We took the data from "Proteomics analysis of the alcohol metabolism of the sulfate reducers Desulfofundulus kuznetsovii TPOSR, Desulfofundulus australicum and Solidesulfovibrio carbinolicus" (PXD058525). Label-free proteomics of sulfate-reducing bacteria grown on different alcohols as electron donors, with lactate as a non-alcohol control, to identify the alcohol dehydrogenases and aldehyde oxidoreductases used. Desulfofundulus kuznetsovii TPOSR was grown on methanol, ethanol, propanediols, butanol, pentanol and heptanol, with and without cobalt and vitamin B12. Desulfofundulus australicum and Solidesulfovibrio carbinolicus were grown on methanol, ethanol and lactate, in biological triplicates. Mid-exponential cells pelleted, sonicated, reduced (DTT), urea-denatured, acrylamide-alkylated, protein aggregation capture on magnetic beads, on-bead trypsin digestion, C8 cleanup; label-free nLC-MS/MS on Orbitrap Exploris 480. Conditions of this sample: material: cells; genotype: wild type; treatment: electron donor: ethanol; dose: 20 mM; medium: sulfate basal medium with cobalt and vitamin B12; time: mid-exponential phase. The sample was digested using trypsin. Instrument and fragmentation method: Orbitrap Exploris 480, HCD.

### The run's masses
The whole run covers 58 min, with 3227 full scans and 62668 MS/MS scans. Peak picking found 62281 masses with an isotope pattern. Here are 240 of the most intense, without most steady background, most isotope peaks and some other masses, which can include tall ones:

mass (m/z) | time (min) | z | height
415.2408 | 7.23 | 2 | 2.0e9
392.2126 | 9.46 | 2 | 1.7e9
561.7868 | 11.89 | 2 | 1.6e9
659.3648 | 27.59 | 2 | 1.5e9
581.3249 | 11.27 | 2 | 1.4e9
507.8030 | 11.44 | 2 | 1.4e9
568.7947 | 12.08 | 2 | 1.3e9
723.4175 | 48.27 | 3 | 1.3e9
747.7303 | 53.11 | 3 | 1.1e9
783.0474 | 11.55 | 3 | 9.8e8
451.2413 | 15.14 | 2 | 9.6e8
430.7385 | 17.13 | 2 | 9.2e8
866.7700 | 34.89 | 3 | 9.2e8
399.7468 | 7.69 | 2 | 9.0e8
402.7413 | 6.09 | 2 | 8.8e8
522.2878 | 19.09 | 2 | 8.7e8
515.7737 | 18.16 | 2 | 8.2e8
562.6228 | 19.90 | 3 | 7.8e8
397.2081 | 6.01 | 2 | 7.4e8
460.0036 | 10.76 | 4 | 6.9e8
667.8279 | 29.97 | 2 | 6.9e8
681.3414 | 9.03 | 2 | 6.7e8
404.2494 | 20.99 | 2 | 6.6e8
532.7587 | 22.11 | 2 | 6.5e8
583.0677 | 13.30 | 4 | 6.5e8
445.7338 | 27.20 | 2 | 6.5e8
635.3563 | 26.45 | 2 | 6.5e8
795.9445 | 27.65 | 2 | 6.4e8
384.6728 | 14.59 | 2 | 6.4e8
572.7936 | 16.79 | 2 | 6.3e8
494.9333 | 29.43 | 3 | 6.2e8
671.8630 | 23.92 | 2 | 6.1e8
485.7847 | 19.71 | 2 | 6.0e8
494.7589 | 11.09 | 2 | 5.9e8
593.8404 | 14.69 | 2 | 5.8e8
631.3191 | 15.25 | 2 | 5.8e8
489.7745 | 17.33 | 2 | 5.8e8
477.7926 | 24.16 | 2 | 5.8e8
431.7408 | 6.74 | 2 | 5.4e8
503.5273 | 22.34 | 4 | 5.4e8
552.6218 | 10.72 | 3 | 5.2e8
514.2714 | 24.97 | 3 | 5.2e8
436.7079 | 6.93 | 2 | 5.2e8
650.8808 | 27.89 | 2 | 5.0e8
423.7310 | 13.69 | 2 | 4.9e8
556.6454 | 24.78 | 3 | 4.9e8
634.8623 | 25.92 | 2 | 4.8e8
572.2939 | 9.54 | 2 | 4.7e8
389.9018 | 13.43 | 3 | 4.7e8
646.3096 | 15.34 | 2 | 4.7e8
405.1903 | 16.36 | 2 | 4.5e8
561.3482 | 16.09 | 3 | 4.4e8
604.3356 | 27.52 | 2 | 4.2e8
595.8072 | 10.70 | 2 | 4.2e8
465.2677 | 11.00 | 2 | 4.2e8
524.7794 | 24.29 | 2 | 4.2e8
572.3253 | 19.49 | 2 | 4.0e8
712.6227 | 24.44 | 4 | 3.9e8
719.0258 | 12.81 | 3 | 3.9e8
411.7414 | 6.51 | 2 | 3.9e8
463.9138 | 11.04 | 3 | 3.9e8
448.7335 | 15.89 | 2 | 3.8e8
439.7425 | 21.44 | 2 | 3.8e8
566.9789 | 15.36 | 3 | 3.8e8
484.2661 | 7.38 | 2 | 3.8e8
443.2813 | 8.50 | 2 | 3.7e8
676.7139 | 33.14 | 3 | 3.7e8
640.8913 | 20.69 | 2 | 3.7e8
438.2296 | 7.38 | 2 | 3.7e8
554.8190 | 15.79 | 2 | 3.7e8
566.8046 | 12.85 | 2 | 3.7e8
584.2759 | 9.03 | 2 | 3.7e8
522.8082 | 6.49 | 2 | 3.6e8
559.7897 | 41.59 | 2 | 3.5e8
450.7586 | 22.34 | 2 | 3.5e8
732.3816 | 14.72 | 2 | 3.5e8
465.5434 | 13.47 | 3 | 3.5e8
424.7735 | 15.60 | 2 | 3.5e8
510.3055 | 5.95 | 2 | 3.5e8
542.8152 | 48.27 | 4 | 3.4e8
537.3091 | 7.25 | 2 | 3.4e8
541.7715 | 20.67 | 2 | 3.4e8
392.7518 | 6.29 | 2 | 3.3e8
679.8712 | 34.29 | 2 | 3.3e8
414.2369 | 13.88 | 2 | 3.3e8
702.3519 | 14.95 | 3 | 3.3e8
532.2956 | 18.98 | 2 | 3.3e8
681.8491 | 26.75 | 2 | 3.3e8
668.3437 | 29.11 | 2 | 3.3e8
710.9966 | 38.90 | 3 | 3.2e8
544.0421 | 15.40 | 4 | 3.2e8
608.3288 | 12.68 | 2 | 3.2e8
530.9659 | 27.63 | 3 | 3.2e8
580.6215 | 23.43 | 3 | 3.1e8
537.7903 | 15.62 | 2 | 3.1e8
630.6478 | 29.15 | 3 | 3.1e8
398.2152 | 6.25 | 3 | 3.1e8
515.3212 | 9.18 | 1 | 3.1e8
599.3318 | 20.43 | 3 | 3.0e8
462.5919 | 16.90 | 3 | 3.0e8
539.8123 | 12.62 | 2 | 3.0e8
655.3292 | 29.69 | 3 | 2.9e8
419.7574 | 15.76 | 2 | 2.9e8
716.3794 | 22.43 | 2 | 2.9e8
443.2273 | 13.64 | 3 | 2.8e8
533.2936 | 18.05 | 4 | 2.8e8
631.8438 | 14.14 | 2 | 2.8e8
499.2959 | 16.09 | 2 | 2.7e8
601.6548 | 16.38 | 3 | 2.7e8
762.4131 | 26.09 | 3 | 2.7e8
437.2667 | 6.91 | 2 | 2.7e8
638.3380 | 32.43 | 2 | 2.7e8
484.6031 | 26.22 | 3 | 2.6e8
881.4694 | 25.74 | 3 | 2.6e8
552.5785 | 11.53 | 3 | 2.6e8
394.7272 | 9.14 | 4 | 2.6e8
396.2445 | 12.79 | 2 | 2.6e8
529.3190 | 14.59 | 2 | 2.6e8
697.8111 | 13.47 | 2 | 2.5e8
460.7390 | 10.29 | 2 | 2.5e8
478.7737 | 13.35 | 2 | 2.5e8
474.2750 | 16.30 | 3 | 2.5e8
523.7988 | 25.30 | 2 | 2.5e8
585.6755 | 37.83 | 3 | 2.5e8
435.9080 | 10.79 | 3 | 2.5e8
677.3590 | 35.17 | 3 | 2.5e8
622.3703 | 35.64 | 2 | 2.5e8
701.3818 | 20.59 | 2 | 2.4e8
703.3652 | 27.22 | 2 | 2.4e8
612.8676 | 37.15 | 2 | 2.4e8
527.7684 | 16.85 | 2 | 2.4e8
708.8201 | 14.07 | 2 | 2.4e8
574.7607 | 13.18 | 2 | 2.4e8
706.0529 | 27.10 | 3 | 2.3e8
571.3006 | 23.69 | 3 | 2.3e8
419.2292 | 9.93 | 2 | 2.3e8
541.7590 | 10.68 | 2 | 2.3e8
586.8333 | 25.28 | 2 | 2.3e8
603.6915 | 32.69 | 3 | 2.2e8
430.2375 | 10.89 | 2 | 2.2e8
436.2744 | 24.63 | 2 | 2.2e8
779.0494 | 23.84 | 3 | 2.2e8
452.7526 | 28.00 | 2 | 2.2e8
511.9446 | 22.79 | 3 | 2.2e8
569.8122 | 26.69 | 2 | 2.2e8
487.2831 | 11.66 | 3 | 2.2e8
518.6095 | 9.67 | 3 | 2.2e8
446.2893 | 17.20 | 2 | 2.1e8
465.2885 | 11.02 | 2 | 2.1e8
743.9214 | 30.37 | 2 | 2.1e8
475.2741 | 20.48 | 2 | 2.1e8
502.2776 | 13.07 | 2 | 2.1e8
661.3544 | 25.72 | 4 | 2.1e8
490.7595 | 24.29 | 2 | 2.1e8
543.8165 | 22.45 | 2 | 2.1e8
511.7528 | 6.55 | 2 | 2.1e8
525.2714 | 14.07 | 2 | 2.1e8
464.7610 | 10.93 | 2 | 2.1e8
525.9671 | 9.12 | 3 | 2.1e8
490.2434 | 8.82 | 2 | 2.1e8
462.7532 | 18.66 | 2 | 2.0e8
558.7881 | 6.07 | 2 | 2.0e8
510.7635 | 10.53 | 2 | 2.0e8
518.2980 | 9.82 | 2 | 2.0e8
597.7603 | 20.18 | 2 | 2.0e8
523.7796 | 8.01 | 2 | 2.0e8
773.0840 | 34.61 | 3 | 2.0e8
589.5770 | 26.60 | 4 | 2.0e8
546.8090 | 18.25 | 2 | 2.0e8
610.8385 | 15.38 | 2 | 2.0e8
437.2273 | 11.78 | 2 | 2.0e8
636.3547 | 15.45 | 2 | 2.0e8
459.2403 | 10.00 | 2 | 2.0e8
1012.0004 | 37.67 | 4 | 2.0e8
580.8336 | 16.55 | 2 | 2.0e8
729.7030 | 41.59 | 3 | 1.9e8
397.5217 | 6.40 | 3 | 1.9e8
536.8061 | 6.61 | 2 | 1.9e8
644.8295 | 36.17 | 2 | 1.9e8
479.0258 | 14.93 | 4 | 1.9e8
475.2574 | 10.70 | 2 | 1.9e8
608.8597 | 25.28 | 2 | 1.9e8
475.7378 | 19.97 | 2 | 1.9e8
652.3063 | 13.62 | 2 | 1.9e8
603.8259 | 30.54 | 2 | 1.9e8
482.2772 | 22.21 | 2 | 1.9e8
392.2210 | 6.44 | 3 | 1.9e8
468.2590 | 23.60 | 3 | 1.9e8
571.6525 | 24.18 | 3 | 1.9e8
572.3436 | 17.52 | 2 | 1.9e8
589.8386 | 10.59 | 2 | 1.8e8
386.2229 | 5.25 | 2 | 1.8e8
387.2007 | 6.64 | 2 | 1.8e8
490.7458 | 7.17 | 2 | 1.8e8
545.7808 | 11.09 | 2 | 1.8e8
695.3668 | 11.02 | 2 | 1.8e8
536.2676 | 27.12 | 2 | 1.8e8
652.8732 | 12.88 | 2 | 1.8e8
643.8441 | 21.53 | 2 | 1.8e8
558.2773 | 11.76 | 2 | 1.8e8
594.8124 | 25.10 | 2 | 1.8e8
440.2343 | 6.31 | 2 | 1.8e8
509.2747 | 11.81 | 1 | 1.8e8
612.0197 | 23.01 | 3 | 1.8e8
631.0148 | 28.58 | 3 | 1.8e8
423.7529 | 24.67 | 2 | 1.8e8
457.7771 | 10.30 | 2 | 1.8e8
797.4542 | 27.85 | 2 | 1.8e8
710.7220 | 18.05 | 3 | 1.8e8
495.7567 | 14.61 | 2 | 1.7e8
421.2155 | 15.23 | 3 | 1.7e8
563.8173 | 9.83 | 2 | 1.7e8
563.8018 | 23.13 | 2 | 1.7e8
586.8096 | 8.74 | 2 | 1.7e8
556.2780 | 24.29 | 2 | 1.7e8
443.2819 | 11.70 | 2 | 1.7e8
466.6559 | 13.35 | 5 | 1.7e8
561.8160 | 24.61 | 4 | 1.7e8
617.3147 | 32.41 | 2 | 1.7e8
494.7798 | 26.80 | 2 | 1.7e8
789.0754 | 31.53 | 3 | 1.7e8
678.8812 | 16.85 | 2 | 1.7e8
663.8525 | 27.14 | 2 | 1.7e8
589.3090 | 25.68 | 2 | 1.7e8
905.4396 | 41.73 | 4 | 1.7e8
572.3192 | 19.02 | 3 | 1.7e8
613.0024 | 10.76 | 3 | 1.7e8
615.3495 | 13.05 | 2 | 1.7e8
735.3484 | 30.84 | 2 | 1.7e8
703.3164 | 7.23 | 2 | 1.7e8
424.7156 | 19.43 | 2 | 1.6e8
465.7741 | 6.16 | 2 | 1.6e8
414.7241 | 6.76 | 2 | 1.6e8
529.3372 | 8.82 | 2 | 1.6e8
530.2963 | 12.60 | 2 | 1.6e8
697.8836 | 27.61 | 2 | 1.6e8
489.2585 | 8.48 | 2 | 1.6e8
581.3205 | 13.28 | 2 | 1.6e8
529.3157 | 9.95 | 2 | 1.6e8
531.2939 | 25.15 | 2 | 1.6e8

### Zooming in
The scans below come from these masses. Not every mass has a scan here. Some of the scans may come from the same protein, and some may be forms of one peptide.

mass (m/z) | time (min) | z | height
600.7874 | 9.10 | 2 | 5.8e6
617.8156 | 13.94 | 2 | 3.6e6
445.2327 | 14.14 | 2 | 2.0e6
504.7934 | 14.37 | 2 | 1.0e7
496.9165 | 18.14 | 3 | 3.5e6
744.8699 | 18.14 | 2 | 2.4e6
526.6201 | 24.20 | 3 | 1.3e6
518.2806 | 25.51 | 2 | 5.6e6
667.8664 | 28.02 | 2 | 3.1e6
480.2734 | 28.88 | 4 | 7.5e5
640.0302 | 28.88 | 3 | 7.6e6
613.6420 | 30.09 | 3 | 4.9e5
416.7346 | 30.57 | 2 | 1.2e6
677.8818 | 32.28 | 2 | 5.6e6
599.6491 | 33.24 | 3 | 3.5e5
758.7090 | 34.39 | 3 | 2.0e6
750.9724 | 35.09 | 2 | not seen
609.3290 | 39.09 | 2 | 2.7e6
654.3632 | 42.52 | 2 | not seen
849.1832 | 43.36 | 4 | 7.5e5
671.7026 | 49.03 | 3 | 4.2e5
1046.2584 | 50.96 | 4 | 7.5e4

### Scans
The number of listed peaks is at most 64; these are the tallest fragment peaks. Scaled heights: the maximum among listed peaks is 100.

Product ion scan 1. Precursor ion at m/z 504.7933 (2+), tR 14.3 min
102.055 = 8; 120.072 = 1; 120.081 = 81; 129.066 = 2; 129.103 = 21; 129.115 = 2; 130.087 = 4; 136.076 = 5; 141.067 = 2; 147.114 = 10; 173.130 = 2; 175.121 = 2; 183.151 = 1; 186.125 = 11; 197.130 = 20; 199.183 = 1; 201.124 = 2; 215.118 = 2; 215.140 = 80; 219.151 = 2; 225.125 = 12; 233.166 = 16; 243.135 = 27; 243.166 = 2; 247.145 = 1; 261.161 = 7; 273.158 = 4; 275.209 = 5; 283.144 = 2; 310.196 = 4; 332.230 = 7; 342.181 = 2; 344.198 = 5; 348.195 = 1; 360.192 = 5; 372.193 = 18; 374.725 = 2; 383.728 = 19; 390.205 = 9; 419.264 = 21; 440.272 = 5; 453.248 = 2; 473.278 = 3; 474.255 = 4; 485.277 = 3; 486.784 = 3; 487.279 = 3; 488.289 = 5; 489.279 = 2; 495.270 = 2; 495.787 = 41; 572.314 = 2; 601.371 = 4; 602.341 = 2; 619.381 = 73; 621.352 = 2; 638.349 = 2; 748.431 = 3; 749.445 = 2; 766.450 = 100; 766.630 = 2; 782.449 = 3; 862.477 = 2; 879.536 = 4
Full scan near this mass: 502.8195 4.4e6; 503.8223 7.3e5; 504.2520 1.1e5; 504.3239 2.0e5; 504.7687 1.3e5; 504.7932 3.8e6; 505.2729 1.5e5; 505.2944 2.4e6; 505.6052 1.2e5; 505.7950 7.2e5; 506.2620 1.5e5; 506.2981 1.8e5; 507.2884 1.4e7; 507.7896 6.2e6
Possible peptides:
1. ELFLSSGKK (99%)
Peak identities: a1 102.055; imm F 120.081; y1-H2O 129.103; y1-NH3 130.087; y1 147.114; int. LS-CO 173.130; int. GK 186.125; int. LS 201.124; a2 215.140; b2-H2O 225.125; int. LF-CO 233.166; b2 243.135; int. LF 261.161; int. SGK 273.158; y2 275.209; y6^2 310.196; y3 332.230; int. FLS 348.195; int. SSGK 360.192; b3-H2O 372.193; y7-H2O^2 374.725; y7^2 383.728; b3 390.205; y4 419.264; y8^2 440.272; b4-H2O 485.277; y5-H2O 488.289; parent-H2O^2 495.787; b5-H2O 572.314; y6-H2O 601.371; y6 619.381; y7 766.450; b8 862.477; y8 879.536

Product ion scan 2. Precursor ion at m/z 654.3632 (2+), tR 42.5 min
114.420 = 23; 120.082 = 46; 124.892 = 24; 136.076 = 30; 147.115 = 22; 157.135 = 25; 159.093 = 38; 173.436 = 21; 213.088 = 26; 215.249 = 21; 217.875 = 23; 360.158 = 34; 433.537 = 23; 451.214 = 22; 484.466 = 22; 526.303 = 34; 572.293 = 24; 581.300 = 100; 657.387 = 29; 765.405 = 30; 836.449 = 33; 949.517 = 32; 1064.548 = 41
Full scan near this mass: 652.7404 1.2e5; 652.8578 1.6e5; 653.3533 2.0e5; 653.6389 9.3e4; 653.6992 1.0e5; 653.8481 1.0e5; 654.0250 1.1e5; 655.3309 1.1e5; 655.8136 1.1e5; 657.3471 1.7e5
Possible peptides: no reliable match

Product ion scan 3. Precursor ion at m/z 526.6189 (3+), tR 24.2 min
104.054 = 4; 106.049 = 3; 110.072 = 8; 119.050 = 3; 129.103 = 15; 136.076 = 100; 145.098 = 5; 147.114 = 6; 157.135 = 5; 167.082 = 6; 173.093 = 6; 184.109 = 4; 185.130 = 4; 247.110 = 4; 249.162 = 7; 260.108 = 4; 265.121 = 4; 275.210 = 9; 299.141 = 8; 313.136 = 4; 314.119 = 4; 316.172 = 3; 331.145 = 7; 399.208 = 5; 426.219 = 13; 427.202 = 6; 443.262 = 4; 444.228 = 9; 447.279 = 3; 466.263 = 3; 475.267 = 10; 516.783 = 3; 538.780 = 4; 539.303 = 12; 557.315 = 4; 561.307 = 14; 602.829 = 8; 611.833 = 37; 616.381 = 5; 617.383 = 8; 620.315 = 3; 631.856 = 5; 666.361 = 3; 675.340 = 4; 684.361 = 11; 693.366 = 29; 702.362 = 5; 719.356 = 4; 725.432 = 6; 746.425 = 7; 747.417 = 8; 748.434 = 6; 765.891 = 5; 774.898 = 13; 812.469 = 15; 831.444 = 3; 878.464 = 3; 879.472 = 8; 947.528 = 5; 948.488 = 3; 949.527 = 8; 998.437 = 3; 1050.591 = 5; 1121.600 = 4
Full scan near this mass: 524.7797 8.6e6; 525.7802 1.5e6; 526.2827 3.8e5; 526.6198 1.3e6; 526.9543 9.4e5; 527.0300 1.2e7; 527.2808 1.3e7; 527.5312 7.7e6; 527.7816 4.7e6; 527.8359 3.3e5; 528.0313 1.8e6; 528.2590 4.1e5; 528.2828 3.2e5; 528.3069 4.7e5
Possible peptides:
1. SDITTLSLTEVRDK (35%)
Peak identities: y1-H2O 129.103; y1 147.114; y11^2 631.856; b8 831.444; y8 947.528
Apparently also in the isolation window: QMALLYYTATHSAEHLKK, charge 4, m/z 527.03; its peaks: b2 260.108; y2 275.210; b3 331.145; b4 444.228; b5 557.315; y6 725.432; y8 949.527; y10 1121.600

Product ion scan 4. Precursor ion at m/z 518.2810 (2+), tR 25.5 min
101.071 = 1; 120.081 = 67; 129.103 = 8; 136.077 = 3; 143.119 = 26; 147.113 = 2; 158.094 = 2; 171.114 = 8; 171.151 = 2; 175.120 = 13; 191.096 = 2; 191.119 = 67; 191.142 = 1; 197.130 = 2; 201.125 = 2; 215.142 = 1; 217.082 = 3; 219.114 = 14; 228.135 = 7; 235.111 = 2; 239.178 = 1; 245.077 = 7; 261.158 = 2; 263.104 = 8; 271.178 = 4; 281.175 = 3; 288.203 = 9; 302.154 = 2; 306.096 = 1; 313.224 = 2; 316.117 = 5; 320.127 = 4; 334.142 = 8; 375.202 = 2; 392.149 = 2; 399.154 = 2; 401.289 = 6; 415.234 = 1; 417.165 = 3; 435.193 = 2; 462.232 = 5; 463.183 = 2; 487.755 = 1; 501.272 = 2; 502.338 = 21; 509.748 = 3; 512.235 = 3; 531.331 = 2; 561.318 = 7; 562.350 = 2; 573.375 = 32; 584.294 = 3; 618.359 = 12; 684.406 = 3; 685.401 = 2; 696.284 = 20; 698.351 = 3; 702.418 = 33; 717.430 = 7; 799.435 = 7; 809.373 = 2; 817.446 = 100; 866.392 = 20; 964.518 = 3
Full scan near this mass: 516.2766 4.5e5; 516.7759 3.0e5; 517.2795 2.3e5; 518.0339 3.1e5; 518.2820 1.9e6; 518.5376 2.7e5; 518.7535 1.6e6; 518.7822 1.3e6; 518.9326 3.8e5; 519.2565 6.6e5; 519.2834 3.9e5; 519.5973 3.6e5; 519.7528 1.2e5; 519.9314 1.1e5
Possible peptides:
1. AFDEATILR (99%)
Peak identities: imm F 120.081; y1-NH3 158.094; y1 175.120; a2 191.119; int. TI-H2O 197.130; int. TI 215.142; int. DE-CO 217.082; b2 219.114; int. FD-CO 235.111; int. DE 245.077; int. FD 263.104; y2-NH3 271.178; y2 288.203; int. DEA 316.117; b3 334.142; int. FDE 392.149; y3 401.289; int. DEAT 417.165; a4 435.193; b4 463.183; y4 502.338; y5 573.375; y6-H2O 684.406; y6 702.418; y7-H2O 799.435; y7 817.446; y8 964.518

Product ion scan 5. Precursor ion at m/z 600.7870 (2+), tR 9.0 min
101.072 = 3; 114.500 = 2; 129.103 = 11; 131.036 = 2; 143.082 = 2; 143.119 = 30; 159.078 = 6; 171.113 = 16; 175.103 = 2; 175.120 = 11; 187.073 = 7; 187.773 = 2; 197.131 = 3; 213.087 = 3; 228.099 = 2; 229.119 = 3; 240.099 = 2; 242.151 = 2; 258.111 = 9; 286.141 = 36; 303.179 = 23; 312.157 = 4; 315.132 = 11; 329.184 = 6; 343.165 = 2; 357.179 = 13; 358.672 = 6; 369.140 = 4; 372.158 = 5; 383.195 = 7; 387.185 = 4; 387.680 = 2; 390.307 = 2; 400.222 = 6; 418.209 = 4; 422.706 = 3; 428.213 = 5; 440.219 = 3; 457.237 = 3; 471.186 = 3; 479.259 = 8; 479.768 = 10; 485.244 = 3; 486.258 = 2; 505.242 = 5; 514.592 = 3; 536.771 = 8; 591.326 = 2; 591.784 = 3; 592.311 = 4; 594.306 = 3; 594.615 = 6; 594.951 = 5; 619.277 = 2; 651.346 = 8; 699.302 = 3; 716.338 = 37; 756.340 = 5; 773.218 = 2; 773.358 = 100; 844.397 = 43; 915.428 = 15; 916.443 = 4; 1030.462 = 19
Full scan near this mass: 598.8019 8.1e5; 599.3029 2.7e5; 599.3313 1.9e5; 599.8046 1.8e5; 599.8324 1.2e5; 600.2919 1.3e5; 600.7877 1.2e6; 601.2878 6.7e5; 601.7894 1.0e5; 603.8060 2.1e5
Possible peptides:
1. GLDAAGPNSDQR (99%)
Peak identities: imm Q 101.072; int. AA 143.082; a2 143.119; int. DA-CO 159.078; b2 171.113; y1 175.120; int. DA 187.073; int. LD 229.119; int. DAA 258.111; b3 286.141; y2 303.179; int. DAAG 315.132; a4 329.184; b4 357.179; y6^2 358.672; y7^2 387.185; a5 400.222; y3 418.209; y8^2 422.706; b5 428.213; b6 485.244; y4 505.242; parent-H2O^2 591.784; y5 619.277; y6-NH3 699.302; y6 716.338; y7-NH3 756.340; y7 773.358; y8 844.397; y9 915.428; y10 1030.462

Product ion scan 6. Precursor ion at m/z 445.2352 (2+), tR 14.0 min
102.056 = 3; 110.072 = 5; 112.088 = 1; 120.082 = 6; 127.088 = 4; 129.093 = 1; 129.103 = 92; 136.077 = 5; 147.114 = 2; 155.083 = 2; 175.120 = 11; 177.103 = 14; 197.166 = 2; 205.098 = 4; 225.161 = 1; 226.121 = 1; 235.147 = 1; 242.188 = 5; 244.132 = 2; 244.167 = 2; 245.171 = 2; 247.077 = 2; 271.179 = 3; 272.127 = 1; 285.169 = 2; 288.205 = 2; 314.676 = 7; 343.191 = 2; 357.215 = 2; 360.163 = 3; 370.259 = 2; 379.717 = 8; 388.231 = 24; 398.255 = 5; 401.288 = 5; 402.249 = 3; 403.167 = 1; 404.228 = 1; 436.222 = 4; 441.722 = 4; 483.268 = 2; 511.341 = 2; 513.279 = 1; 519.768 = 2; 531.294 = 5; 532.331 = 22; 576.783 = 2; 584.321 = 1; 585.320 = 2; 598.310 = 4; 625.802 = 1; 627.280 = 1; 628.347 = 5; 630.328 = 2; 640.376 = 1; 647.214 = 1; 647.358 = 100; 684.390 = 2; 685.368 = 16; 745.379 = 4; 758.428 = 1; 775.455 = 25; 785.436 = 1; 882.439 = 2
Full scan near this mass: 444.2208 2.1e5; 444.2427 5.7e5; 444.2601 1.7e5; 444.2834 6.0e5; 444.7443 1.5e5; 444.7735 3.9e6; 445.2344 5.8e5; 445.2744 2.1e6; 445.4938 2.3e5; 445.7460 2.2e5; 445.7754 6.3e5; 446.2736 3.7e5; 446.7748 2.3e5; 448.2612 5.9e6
Possible peptides:
1. GFGPEVQR (98%)
Peak identities: imm E 102.056; imm R-NH3 112.088; imm F 120.082; y1 175.120; a2 177.103; b2 205.098; y2-H2O 285.169; y5^2 314.676; y6^2 343.191; y3 402.249; parent-H2O^2 436.222; y4-H2O 513.279; y4 531.294; y5 628.347; y6 685.368

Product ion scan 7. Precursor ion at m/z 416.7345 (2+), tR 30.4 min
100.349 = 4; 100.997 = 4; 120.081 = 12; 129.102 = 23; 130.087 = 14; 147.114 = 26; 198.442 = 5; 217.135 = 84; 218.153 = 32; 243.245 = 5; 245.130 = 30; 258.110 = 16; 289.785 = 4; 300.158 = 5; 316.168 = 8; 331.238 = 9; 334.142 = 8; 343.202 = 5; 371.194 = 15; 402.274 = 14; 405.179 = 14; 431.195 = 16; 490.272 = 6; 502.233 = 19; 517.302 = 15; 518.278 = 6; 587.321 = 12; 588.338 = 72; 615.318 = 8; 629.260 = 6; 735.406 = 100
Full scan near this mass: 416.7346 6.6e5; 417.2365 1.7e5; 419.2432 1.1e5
Possible peptides:
1. AMLDAIAK (98%)
Peak identities: y1-H2O 129.102; y1-NH3 130.087; y1 147.114; y2 218.153; int. LDA 300.158; b3 316.168; y3 331.238; int. DAIA 371.194; y4 402.274; b4 431.195; b5 502.233; y5 517.302; b6 615.318

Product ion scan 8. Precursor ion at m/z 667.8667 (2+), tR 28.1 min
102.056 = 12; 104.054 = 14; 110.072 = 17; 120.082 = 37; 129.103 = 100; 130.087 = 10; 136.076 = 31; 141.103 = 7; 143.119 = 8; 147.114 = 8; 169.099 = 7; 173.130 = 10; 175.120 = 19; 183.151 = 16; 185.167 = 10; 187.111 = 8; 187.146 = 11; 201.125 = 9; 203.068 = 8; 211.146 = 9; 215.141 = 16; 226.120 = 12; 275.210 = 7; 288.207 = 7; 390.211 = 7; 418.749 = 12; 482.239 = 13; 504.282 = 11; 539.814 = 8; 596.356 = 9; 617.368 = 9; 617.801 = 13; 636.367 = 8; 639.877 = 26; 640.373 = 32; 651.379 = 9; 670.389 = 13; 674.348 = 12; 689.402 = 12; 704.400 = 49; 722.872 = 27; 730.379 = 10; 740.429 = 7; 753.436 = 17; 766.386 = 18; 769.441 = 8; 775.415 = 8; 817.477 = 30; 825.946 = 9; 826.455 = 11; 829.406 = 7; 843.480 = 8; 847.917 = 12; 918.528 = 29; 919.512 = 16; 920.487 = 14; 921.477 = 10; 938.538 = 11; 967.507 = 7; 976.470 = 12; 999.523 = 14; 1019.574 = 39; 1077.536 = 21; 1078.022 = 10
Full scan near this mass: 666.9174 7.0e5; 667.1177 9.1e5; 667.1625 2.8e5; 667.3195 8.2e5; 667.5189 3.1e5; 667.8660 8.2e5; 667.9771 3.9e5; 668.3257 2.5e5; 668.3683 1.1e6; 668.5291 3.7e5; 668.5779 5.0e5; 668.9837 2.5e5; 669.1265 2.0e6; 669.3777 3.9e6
Possible peptides:
1. SDITTLSLTEVR (99%)
Peak identities: imm E 102.056; y1 175.120; b2 203.068; y4 504.282; y5 617.368; y6 704.400; y7 817.477; y8 918.528; y9 1019.574

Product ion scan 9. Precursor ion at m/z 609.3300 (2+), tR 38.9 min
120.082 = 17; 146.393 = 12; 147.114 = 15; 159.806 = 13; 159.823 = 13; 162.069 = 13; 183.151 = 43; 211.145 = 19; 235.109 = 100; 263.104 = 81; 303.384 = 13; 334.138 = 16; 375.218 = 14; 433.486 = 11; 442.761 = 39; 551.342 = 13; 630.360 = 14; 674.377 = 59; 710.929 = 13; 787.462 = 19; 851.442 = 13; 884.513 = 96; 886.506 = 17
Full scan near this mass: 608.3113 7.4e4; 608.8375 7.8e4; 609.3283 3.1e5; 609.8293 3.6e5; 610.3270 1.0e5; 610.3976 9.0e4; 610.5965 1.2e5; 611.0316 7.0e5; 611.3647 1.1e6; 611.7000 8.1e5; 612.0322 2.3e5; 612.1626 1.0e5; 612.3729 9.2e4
Possible peptides:
1. DFAPILDDLAK (99%)
Peak identities: imm F 120.082; y1 147.114; int. PI-CO 183.151; int. PI 211.145; a2 235.109; b2 263.104; b3 334.138; y8^2 442.761; y6 674.377; y7 787.462; y8 884.513

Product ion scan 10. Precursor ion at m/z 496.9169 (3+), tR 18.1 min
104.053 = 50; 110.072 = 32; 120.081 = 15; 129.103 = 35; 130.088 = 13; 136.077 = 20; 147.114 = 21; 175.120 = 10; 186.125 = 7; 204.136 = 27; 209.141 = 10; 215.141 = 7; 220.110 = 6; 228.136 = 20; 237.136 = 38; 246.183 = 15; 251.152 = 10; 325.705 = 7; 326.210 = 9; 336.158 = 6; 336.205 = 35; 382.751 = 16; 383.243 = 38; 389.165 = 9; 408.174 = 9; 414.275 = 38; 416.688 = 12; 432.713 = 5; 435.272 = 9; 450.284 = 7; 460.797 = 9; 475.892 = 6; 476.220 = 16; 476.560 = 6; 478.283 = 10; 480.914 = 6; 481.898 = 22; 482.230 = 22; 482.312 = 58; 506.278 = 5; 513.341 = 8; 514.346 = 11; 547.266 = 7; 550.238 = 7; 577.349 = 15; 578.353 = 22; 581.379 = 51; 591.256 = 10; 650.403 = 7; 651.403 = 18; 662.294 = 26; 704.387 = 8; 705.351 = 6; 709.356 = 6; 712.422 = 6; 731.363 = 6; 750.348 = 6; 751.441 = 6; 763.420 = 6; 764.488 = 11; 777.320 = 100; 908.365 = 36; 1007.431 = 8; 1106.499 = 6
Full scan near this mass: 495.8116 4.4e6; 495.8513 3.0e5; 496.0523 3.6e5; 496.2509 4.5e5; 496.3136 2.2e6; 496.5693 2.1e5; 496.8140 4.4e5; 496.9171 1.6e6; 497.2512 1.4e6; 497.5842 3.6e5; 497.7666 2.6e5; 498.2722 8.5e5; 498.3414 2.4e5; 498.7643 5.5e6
Possible peptides:
1. ADRFGDDMVVHVK (99%)
Peak identities: imm M 104.053; imm H 110.072; imm F 120.081; y1-H2O 129.103; y1-NH3 130.088; y1 147.114; int. VH-CO 209.141; int. VH 237.136; y2 246.183; int. VVH 336.205; y3 383.243; b7^2 389.165; int. VVHV 435.272; y4 482.312; b5 547.266; y5 581.379; b6 662.294; y12^2 709.356; y6 712.422; b7 777.320; b8 908.365; b9 1007.431; b10 1106.499
Apparently also in the isolation window: AGVLHVPLGK, charge 2, m/z 495.81; its peaks: y2 204.136; b3 228.136; y4 414.275; b5 478.283; y5 513.341; b6 577.349; y6 650.403

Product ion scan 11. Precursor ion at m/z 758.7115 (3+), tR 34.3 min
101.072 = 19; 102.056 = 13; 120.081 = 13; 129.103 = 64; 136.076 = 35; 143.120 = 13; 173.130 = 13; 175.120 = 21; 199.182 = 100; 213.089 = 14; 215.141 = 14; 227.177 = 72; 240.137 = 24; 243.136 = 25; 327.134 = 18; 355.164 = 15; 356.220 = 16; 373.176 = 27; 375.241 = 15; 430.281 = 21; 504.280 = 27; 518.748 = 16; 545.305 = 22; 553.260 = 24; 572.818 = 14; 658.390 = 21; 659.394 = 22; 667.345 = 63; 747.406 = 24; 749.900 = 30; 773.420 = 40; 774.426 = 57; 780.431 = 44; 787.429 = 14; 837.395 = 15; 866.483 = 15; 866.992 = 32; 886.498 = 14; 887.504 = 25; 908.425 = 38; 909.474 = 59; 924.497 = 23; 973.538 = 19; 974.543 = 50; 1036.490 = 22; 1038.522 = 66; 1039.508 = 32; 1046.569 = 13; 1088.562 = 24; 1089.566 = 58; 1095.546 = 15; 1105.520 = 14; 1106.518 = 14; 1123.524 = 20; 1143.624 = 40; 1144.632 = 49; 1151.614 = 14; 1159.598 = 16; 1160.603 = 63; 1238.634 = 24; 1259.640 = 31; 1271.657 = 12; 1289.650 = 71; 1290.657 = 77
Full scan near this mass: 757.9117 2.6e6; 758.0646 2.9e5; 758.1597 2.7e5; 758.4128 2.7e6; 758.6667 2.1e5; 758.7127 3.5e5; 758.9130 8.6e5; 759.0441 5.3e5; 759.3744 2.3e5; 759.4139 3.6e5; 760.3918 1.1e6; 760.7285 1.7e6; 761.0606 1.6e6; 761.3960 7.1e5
Possible peptides:
1. YGYRAPEAQSLEELYELSR (99%)
Peak identities: imm Q 101.072; imm E 102.056; imm Y 136.076; y1 175.120; y3 375.241; y4 504.280; b9^2 518.748; b10-H2O^2 553.260; y5 667.345; y6 780.431; b7 837.395; b8 908.425; y7 909.474; b9 1036.490; y8 1038.522; b10-H2O 1105.520; b10-H2O+i 1106.518; b10 1123.524; y9 1151.614; y10 1238.634
Apparently also in the isolation window: LLEADSLDIDALAR, charge 2, m/z 757.91; its peaks: b2 227.177; b3 356.220; y4 430.281; y5 545.305; y6 658.390; y7 773.420; y9 973.538; y10 1088.562; y11 1159.598

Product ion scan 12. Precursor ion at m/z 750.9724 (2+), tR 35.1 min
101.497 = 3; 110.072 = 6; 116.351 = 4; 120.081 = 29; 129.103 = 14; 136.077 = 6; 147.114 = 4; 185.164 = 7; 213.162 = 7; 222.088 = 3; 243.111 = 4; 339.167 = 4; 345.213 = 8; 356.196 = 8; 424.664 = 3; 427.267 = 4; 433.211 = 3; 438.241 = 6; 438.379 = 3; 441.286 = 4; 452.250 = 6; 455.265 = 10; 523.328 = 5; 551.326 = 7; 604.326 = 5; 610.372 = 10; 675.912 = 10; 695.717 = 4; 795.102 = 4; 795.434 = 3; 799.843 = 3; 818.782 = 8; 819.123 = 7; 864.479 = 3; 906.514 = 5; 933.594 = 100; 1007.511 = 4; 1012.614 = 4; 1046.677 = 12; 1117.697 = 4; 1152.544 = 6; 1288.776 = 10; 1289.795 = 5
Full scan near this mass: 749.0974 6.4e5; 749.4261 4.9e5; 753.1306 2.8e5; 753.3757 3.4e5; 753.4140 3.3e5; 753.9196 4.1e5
Possible peptides:
1. VLGNALPLLPRPAAV (90%)
Peak identities: a2 185.164; b2 213.162; int. GNA 243.111; int. LGNA 356.196; a5 427.267; b5-NH3 438.241; b5 455.265; b6-NH3 551.326; y6 610.372; y9 933.594; y10 1046.677; y13 1288.776

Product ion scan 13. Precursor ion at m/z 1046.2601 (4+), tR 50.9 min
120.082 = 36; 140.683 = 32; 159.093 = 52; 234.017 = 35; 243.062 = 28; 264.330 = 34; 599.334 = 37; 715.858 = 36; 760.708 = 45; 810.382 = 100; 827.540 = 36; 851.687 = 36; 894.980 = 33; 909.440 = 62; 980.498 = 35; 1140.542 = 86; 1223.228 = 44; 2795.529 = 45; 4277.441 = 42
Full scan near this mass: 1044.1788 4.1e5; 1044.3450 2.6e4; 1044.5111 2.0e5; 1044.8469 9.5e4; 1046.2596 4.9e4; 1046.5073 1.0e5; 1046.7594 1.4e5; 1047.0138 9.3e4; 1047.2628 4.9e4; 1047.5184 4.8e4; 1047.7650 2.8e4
Possible peptides:
1. RIQEKTDTFPDAESVAAYDAAWAAFFTAQAVGGTSDFAR (60%)
Peak identities: imm F 120.082; imm W 159.093; b21^3 760.708; y8 810.382; y9 909.440; y10 980.498; b21^2 1140.542

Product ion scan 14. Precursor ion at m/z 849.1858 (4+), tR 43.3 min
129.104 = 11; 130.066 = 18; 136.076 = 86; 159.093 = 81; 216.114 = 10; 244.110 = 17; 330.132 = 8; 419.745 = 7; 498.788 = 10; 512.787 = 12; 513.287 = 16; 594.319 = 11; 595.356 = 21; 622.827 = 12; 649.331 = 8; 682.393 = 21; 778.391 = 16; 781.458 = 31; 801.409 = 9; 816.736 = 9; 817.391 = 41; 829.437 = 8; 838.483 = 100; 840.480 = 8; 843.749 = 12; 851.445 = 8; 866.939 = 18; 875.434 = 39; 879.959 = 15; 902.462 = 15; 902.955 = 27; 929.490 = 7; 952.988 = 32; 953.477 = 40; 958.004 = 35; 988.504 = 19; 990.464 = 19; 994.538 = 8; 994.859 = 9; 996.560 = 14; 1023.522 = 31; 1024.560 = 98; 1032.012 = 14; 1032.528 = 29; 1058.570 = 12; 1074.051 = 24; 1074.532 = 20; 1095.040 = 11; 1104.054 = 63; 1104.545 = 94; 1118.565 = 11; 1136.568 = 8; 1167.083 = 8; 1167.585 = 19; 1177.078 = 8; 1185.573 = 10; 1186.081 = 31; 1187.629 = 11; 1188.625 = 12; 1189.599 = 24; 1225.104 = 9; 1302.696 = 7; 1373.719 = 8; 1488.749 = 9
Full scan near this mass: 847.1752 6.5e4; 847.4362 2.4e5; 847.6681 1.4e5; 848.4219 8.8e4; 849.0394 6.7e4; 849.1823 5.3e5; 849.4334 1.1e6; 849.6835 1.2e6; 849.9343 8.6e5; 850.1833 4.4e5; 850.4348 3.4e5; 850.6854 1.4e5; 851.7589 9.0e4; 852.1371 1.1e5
Possible peptides:
1. RPELVSVGWYGSSATAMLDAIAKDPESAAAAMK (99%)
Peak identities: y1-H2O 129.104; imm Y 136.076; imm W 159.093; int. GW-CO 216.114; int. GW 244.110; b8^2 419.745; b9^2 512.787; b10^2 594.319; b5 595.356; b11^2 622.827; y7 649.331; b6 682.393; y8 778.391; b7 781.458; y16^2 801.409; b8 838.483; y17^2 866.939; y9 875.434; y18^2 902.462; y19^2 952.988; b18^2 953.477; y20^2 988.504; y10 990.464; y21-NH3^2 1023.522; b9 1024.560; y21^2 1032.012; y23-H2O^2 1095.040; y23^2 1104.054; y11 1118.565; y24-NH3^2 1177.078; y24^2 1185.573; b10 1187.629; b10+i 1188.625; y12 1189.599; y13 1302.696; y14 1373.719; y15 1488.749

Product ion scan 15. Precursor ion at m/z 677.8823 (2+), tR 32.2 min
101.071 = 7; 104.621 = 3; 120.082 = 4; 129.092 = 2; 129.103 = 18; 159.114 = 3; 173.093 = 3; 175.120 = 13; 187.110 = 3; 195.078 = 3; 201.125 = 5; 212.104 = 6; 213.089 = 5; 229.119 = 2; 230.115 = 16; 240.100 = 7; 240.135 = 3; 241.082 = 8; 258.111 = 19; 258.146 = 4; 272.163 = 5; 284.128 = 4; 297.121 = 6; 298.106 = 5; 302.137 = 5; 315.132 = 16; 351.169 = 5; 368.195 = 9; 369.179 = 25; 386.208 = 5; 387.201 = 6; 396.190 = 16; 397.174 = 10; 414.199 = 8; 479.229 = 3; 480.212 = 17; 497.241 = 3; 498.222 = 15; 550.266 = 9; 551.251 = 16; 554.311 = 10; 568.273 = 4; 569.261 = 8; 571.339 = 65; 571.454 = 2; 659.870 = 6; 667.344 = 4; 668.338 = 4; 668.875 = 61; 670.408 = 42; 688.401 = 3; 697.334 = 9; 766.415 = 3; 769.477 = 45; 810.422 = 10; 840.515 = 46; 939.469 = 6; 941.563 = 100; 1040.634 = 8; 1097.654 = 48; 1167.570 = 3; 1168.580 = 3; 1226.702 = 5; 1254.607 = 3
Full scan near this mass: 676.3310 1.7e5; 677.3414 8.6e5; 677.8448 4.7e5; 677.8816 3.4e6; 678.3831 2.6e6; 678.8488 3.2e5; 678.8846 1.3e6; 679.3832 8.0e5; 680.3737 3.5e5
Possible peptides:
1. QEGVTAVVPLWR (99%)
Peak identities: a1 101.071; int. TA 173.093; y1 175.120; int. VT 201.125; a2 230.115; b2-H2O 240.100; int. GVT-H2O 240.135; b2-NH3 241.082; b2 258.111; int. GVT 258.146; int. VTA 272.163; b3-H2O 297.121; b3-NH3 298.106; b3 315.132; a4 386.208; b4-H2O 396.190; b4-NH3 397.174; b4 414.199; b5-H2O 497.241; b5-NH3 498.222; y4-NH3 554.311; b6-H2O 568.273; b6-NH3 569.261; y4 571.339; b7-H2O 667.344; parent-H2O^2 668.875; y5 670.408; b8-H2O 766.415; y6 769.477; y7 840.515; y8 941.563; y9 1040.634; y10 1097.654; y11 1226.702
Apparently also in the isolation window: VSDLELFYPDR, charge 2, m/z 677.34; its peaks: b2 187.110; b3 302.137; y3 387.201; y4 550.266; y5 697.334; y6 810.422; y7 939.469; y9 1167.570; y10 1254.607

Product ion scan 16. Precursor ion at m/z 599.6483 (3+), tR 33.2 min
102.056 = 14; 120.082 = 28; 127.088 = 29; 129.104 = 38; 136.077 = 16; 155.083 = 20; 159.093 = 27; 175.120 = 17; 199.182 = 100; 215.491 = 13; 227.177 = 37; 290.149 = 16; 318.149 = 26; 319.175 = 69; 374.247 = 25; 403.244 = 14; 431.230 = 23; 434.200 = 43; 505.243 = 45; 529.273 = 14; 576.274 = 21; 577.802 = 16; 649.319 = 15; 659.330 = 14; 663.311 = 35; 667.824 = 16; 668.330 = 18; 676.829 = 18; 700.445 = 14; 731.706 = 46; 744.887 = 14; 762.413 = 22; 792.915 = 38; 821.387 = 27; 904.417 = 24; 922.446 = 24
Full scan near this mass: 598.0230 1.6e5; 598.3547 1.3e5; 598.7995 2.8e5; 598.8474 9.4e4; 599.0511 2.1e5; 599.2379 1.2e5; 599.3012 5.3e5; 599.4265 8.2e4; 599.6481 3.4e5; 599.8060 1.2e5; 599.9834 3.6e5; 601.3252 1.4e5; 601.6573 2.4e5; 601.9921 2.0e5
Possible peptides: unidentified

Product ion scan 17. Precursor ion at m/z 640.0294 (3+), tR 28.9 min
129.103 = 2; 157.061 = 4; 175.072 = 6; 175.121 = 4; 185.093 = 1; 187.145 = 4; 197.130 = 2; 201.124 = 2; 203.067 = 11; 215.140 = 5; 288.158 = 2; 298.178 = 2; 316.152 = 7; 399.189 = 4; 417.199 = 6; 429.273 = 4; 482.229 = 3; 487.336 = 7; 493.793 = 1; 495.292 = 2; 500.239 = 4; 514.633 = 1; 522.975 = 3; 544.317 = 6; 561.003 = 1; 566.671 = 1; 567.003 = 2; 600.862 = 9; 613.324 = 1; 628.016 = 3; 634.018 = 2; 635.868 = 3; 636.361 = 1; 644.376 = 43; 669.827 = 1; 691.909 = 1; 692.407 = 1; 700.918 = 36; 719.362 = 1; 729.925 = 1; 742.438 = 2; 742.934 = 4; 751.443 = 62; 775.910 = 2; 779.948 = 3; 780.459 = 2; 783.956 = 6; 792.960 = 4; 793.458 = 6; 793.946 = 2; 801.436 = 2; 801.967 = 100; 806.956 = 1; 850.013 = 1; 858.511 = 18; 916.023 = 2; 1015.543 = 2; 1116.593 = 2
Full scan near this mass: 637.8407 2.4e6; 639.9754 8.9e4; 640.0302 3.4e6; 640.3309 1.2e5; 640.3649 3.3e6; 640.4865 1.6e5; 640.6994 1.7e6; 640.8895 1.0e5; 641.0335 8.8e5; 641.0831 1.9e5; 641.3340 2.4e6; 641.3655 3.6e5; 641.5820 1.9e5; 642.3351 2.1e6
Possible peptides:
1. SDITTLSLTEVRDKLAR (99%)
Peak identities: a2 175.072; y1 175.121; int. IT-CO 187.145; int. IT-H2O 197.130; int. LS 201.124; b2 203.067; int. IT 215.140; a3 288.158; b3 316.152; b4-H2O 399.189; b4 417.199; y7^2 429.273; y4 487.336; y8^2 493.793; b5-H2O 500.239; y9^2 544.317; y10^2 600.862; b6-H2O 613.324; y11-NH3^2 635.868; y11^2 644.376; y12-H2O^2 691.909; y12-NH3^2 692.407; y12^2 700.918; y13-H2O^2 742.438; y13-NH3^2 742.934; y13^2 751.443; y14-H2O^2 792.960; y14-NH3^2 793.458; y14^2 801.967; y15^2 858.511; y16^2 916.023

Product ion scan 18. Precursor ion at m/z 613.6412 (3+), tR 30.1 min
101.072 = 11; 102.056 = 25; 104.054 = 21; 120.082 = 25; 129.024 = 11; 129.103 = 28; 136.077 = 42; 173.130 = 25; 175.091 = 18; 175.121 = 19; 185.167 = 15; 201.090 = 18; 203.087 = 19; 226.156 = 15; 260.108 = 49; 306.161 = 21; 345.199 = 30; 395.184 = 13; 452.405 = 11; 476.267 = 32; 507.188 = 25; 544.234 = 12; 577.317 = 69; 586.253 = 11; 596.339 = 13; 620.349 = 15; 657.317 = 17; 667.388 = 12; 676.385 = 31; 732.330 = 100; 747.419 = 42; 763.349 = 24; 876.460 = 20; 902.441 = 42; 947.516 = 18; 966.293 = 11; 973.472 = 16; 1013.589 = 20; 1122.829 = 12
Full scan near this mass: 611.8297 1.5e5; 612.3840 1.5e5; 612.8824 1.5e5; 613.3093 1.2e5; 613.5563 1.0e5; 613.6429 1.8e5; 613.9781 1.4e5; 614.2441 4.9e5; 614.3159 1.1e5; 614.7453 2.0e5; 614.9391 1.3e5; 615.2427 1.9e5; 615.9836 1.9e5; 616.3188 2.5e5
Possible peptides:
1. LSPSDTYQAEAVTGLMR (99%)
Peak identities: imm Q 101.072; imm E 102.056; imm M 104.054; imm Y 136.077; a2 173.130; y1 175.121; y2 306.161; y4 476.267; y5 577.317; y6 676.385; y7 747.419; y8 876.460; y9 947.516

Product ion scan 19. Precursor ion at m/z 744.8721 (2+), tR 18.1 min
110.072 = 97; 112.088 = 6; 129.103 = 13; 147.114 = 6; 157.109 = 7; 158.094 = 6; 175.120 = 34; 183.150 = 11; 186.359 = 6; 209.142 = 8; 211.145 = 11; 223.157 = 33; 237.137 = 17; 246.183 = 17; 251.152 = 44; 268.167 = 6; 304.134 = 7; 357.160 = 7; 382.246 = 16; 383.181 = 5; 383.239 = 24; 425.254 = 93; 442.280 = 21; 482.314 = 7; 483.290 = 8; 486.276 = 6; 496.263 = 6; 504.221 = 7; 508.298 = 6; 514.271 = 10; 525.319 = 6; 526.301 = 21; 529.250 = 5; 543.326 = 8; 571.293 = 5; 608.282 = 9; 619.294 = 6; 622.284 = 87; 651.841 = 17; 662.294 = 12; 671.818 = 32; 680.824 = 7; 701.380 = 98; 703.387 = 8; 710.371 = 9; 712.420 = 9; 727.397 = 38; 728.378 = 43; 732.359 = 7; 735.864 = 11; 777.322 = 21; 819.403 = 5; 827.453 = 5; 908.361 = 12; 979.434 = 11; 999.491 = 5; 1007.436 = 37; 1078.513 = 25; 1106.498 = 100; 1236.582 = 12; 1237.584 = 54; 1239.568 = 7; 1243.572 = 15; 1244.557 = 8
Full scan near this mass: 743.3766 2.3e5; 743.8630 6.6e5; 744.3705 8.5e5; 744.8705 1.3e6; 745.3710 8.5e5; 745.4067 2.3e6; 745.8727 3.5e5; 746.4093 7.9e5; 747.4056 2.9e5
The same neutral mass as scan 10, in a different charge state and at about the same time. Recurring here: that scan's b8, b9, b10, y1, y2, y3, y4 and y6.
Possible peptides:
1. ADRFGDDMVVHVK (99%)
Peak identities: imm H 110.072; imm R-NH3 112.088; y1-H2O 129.103; y1 147.114; int. VH-CO 209.142; int. VH 237.137; y2 246.183; y3 383.239; y4 482.314; b9^2 504.221; b5-H2O 529.250; b11^2 622.284; y11^2 651.841; b6 662.294; b12^2 671.818; y6 712.420; parent-H2O^2 735.864; b7 777.322; y7 827.453; b8 908.361; a9 979.434; y9 999.491; b9 1007.436; a10 1078.513; b10 1106.498; b11 1243.572

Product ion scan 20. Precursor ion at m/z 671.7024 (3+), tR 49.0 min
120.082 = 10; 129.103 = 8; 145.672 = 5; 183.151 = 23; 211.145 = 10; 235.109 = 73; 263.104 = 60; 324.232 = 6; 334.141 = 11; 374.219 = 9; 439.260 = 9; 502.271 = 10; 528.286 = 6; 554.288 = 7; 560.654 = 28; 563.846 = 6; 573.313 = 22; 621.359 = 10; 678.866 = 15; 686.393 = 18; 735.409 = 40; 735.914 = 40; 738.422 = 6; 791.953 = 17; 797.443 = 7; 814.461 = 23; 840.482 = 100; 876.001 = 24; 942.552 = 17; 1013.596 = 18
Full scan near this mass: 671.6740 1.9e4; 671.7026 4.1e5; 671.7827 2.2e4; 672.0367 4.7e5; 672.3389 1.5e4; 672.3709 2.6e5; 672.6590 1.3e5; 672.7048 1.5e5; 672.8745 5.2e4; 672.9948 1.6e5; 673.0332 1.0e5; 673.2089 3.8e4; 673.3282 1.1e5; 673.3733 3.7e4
Compared with scan 9, this peptide measures about 795.44 Da heavier. Recurring here: that scan's b2 and b3. Moved by the same mass, divided by the ion's charge: scan 9's y1 to 942.552 (y8 here), y8^2 to 840.482 (y15^2 here).
Possible peptides:
1. DFAPILDDLAKQLAQAQR (99%)
Peak identities: imm F 120.082; int. PI-CO 183.151; int. PI 211.145; a2 235.109; b2 263.104; int. PIL 324.232; b3 334.141; y3 374.219; int. PILD 439.260; y4 502.271; int. PILDD 554.288; y15^3 560.654; y10^2 563.846; y5 573.313; y11^2 621.359; y12^2 678.866; y6 686.393; y13^2 735.409; y13^2+i 735.914; y14^2 791.953; y7-NH3 797.443; y7 814.461; y15^2 840.482; y16^2 876.001; y8 942.552; y9 1013.596

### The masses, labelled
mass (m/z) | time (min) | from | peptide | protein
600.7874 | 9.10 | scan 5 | GLDAAGPNSDQR | gatA
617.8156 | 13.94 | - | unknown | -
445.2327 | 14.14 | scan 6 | GFGPEVQR | gatA
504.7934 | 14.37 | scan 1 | ELFLSSGKK | ABC transporter substrate-binding protein (A0A4P6HKJ3)
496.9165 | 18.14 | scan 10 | ADRFGDDMVVHVK | ABC transporter substrate-binding protein (A0A4P6HKJ3)
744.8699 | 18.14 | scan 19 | ADRFGDDMVVHVK | ABC transporter substrate-binding protein (A0A4P6HKJ3)
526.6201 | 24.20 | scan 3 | SDITTLSLTEVRDK (only a guess) | gatA, if the peptide is right
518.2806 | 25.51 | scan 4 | AFDEATILR | gatA
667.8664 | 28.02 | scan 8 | SDITTLSLTEVR | gatA
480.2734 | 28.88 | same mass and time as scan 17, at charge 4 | SDITTLSLTEVRDKLAR | gatA
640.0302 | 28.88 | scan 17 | SDITTLSLTEVRDKLAR | gatA
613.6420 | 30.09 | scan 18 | LSPSDTYQAEAVTGLMR | ABC transporter substrate-binding protein (A0A4P6HKJ3)
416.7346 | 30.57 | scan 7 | AMLDAIAK | ABC transporter substrate-binding protein (A0A4P6HKJ3)
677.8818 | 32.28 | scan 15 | QEGVTAVVPLWR | ABC transporter substrate-binding protein (A0A4P6HKJ3)
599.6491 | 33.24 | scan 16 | unknown | -
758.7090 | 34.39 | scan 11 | YGYRAPEAQSLEELYELSR | gatA
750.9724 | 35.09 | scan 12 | VLGNALPLLPRPAAV | gatA
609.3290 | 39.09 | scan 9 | DFAPILDDLAK | ABC transporter substrate-binding protein (A0A4P6HKJ3)
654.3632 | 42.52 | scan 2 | unknown | -
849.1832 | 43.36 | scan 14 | RPELVSVGWYGSSATAMLDAIAKDPESAAAAMK | ABC transporter substrate-binding protein (A0A4P6HKJ3)
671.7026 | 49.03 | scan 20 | DFAPILDDLAKQLAQAQR | ABC transporter substrate-binding protein (A0A4P6HKJ3)
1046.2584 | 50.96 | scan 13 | RIQEKTDTFPDAESVAAYDAAWAAFFTAQAVGGTSDFAR (uncertain) | ABC transporter substrate-binding protein (A0A4P6HKJ3), if the peptide is right

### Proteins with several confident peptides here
- Scans 1, 7, 9, 10, 14, 15, 18, 19 and 20: 8 peptides of ABC transporter substrate-binding protein (C3Y92_03725, A0A4P6HKJ3, Solidesulfovibrio carbinolicus). These scans cover residues 156-197, 219-236, 263-295 and 417-425 of its 425 residues. Scan 13 may belong here too.
- Scans 4, 5, 6, 8, 11, 12 and 17: 7 peptides of Glutamyl-tRNA(Gln) amidotransferase subunit A (gatA, A0A4P6HTF2, Solidesulfovibrio carbinolicus). These scans cover residues 2-18, 58-69, 330-348, 351-358, 462-470 and 474-488 of its 488 residues. Scan 3 may belong here too.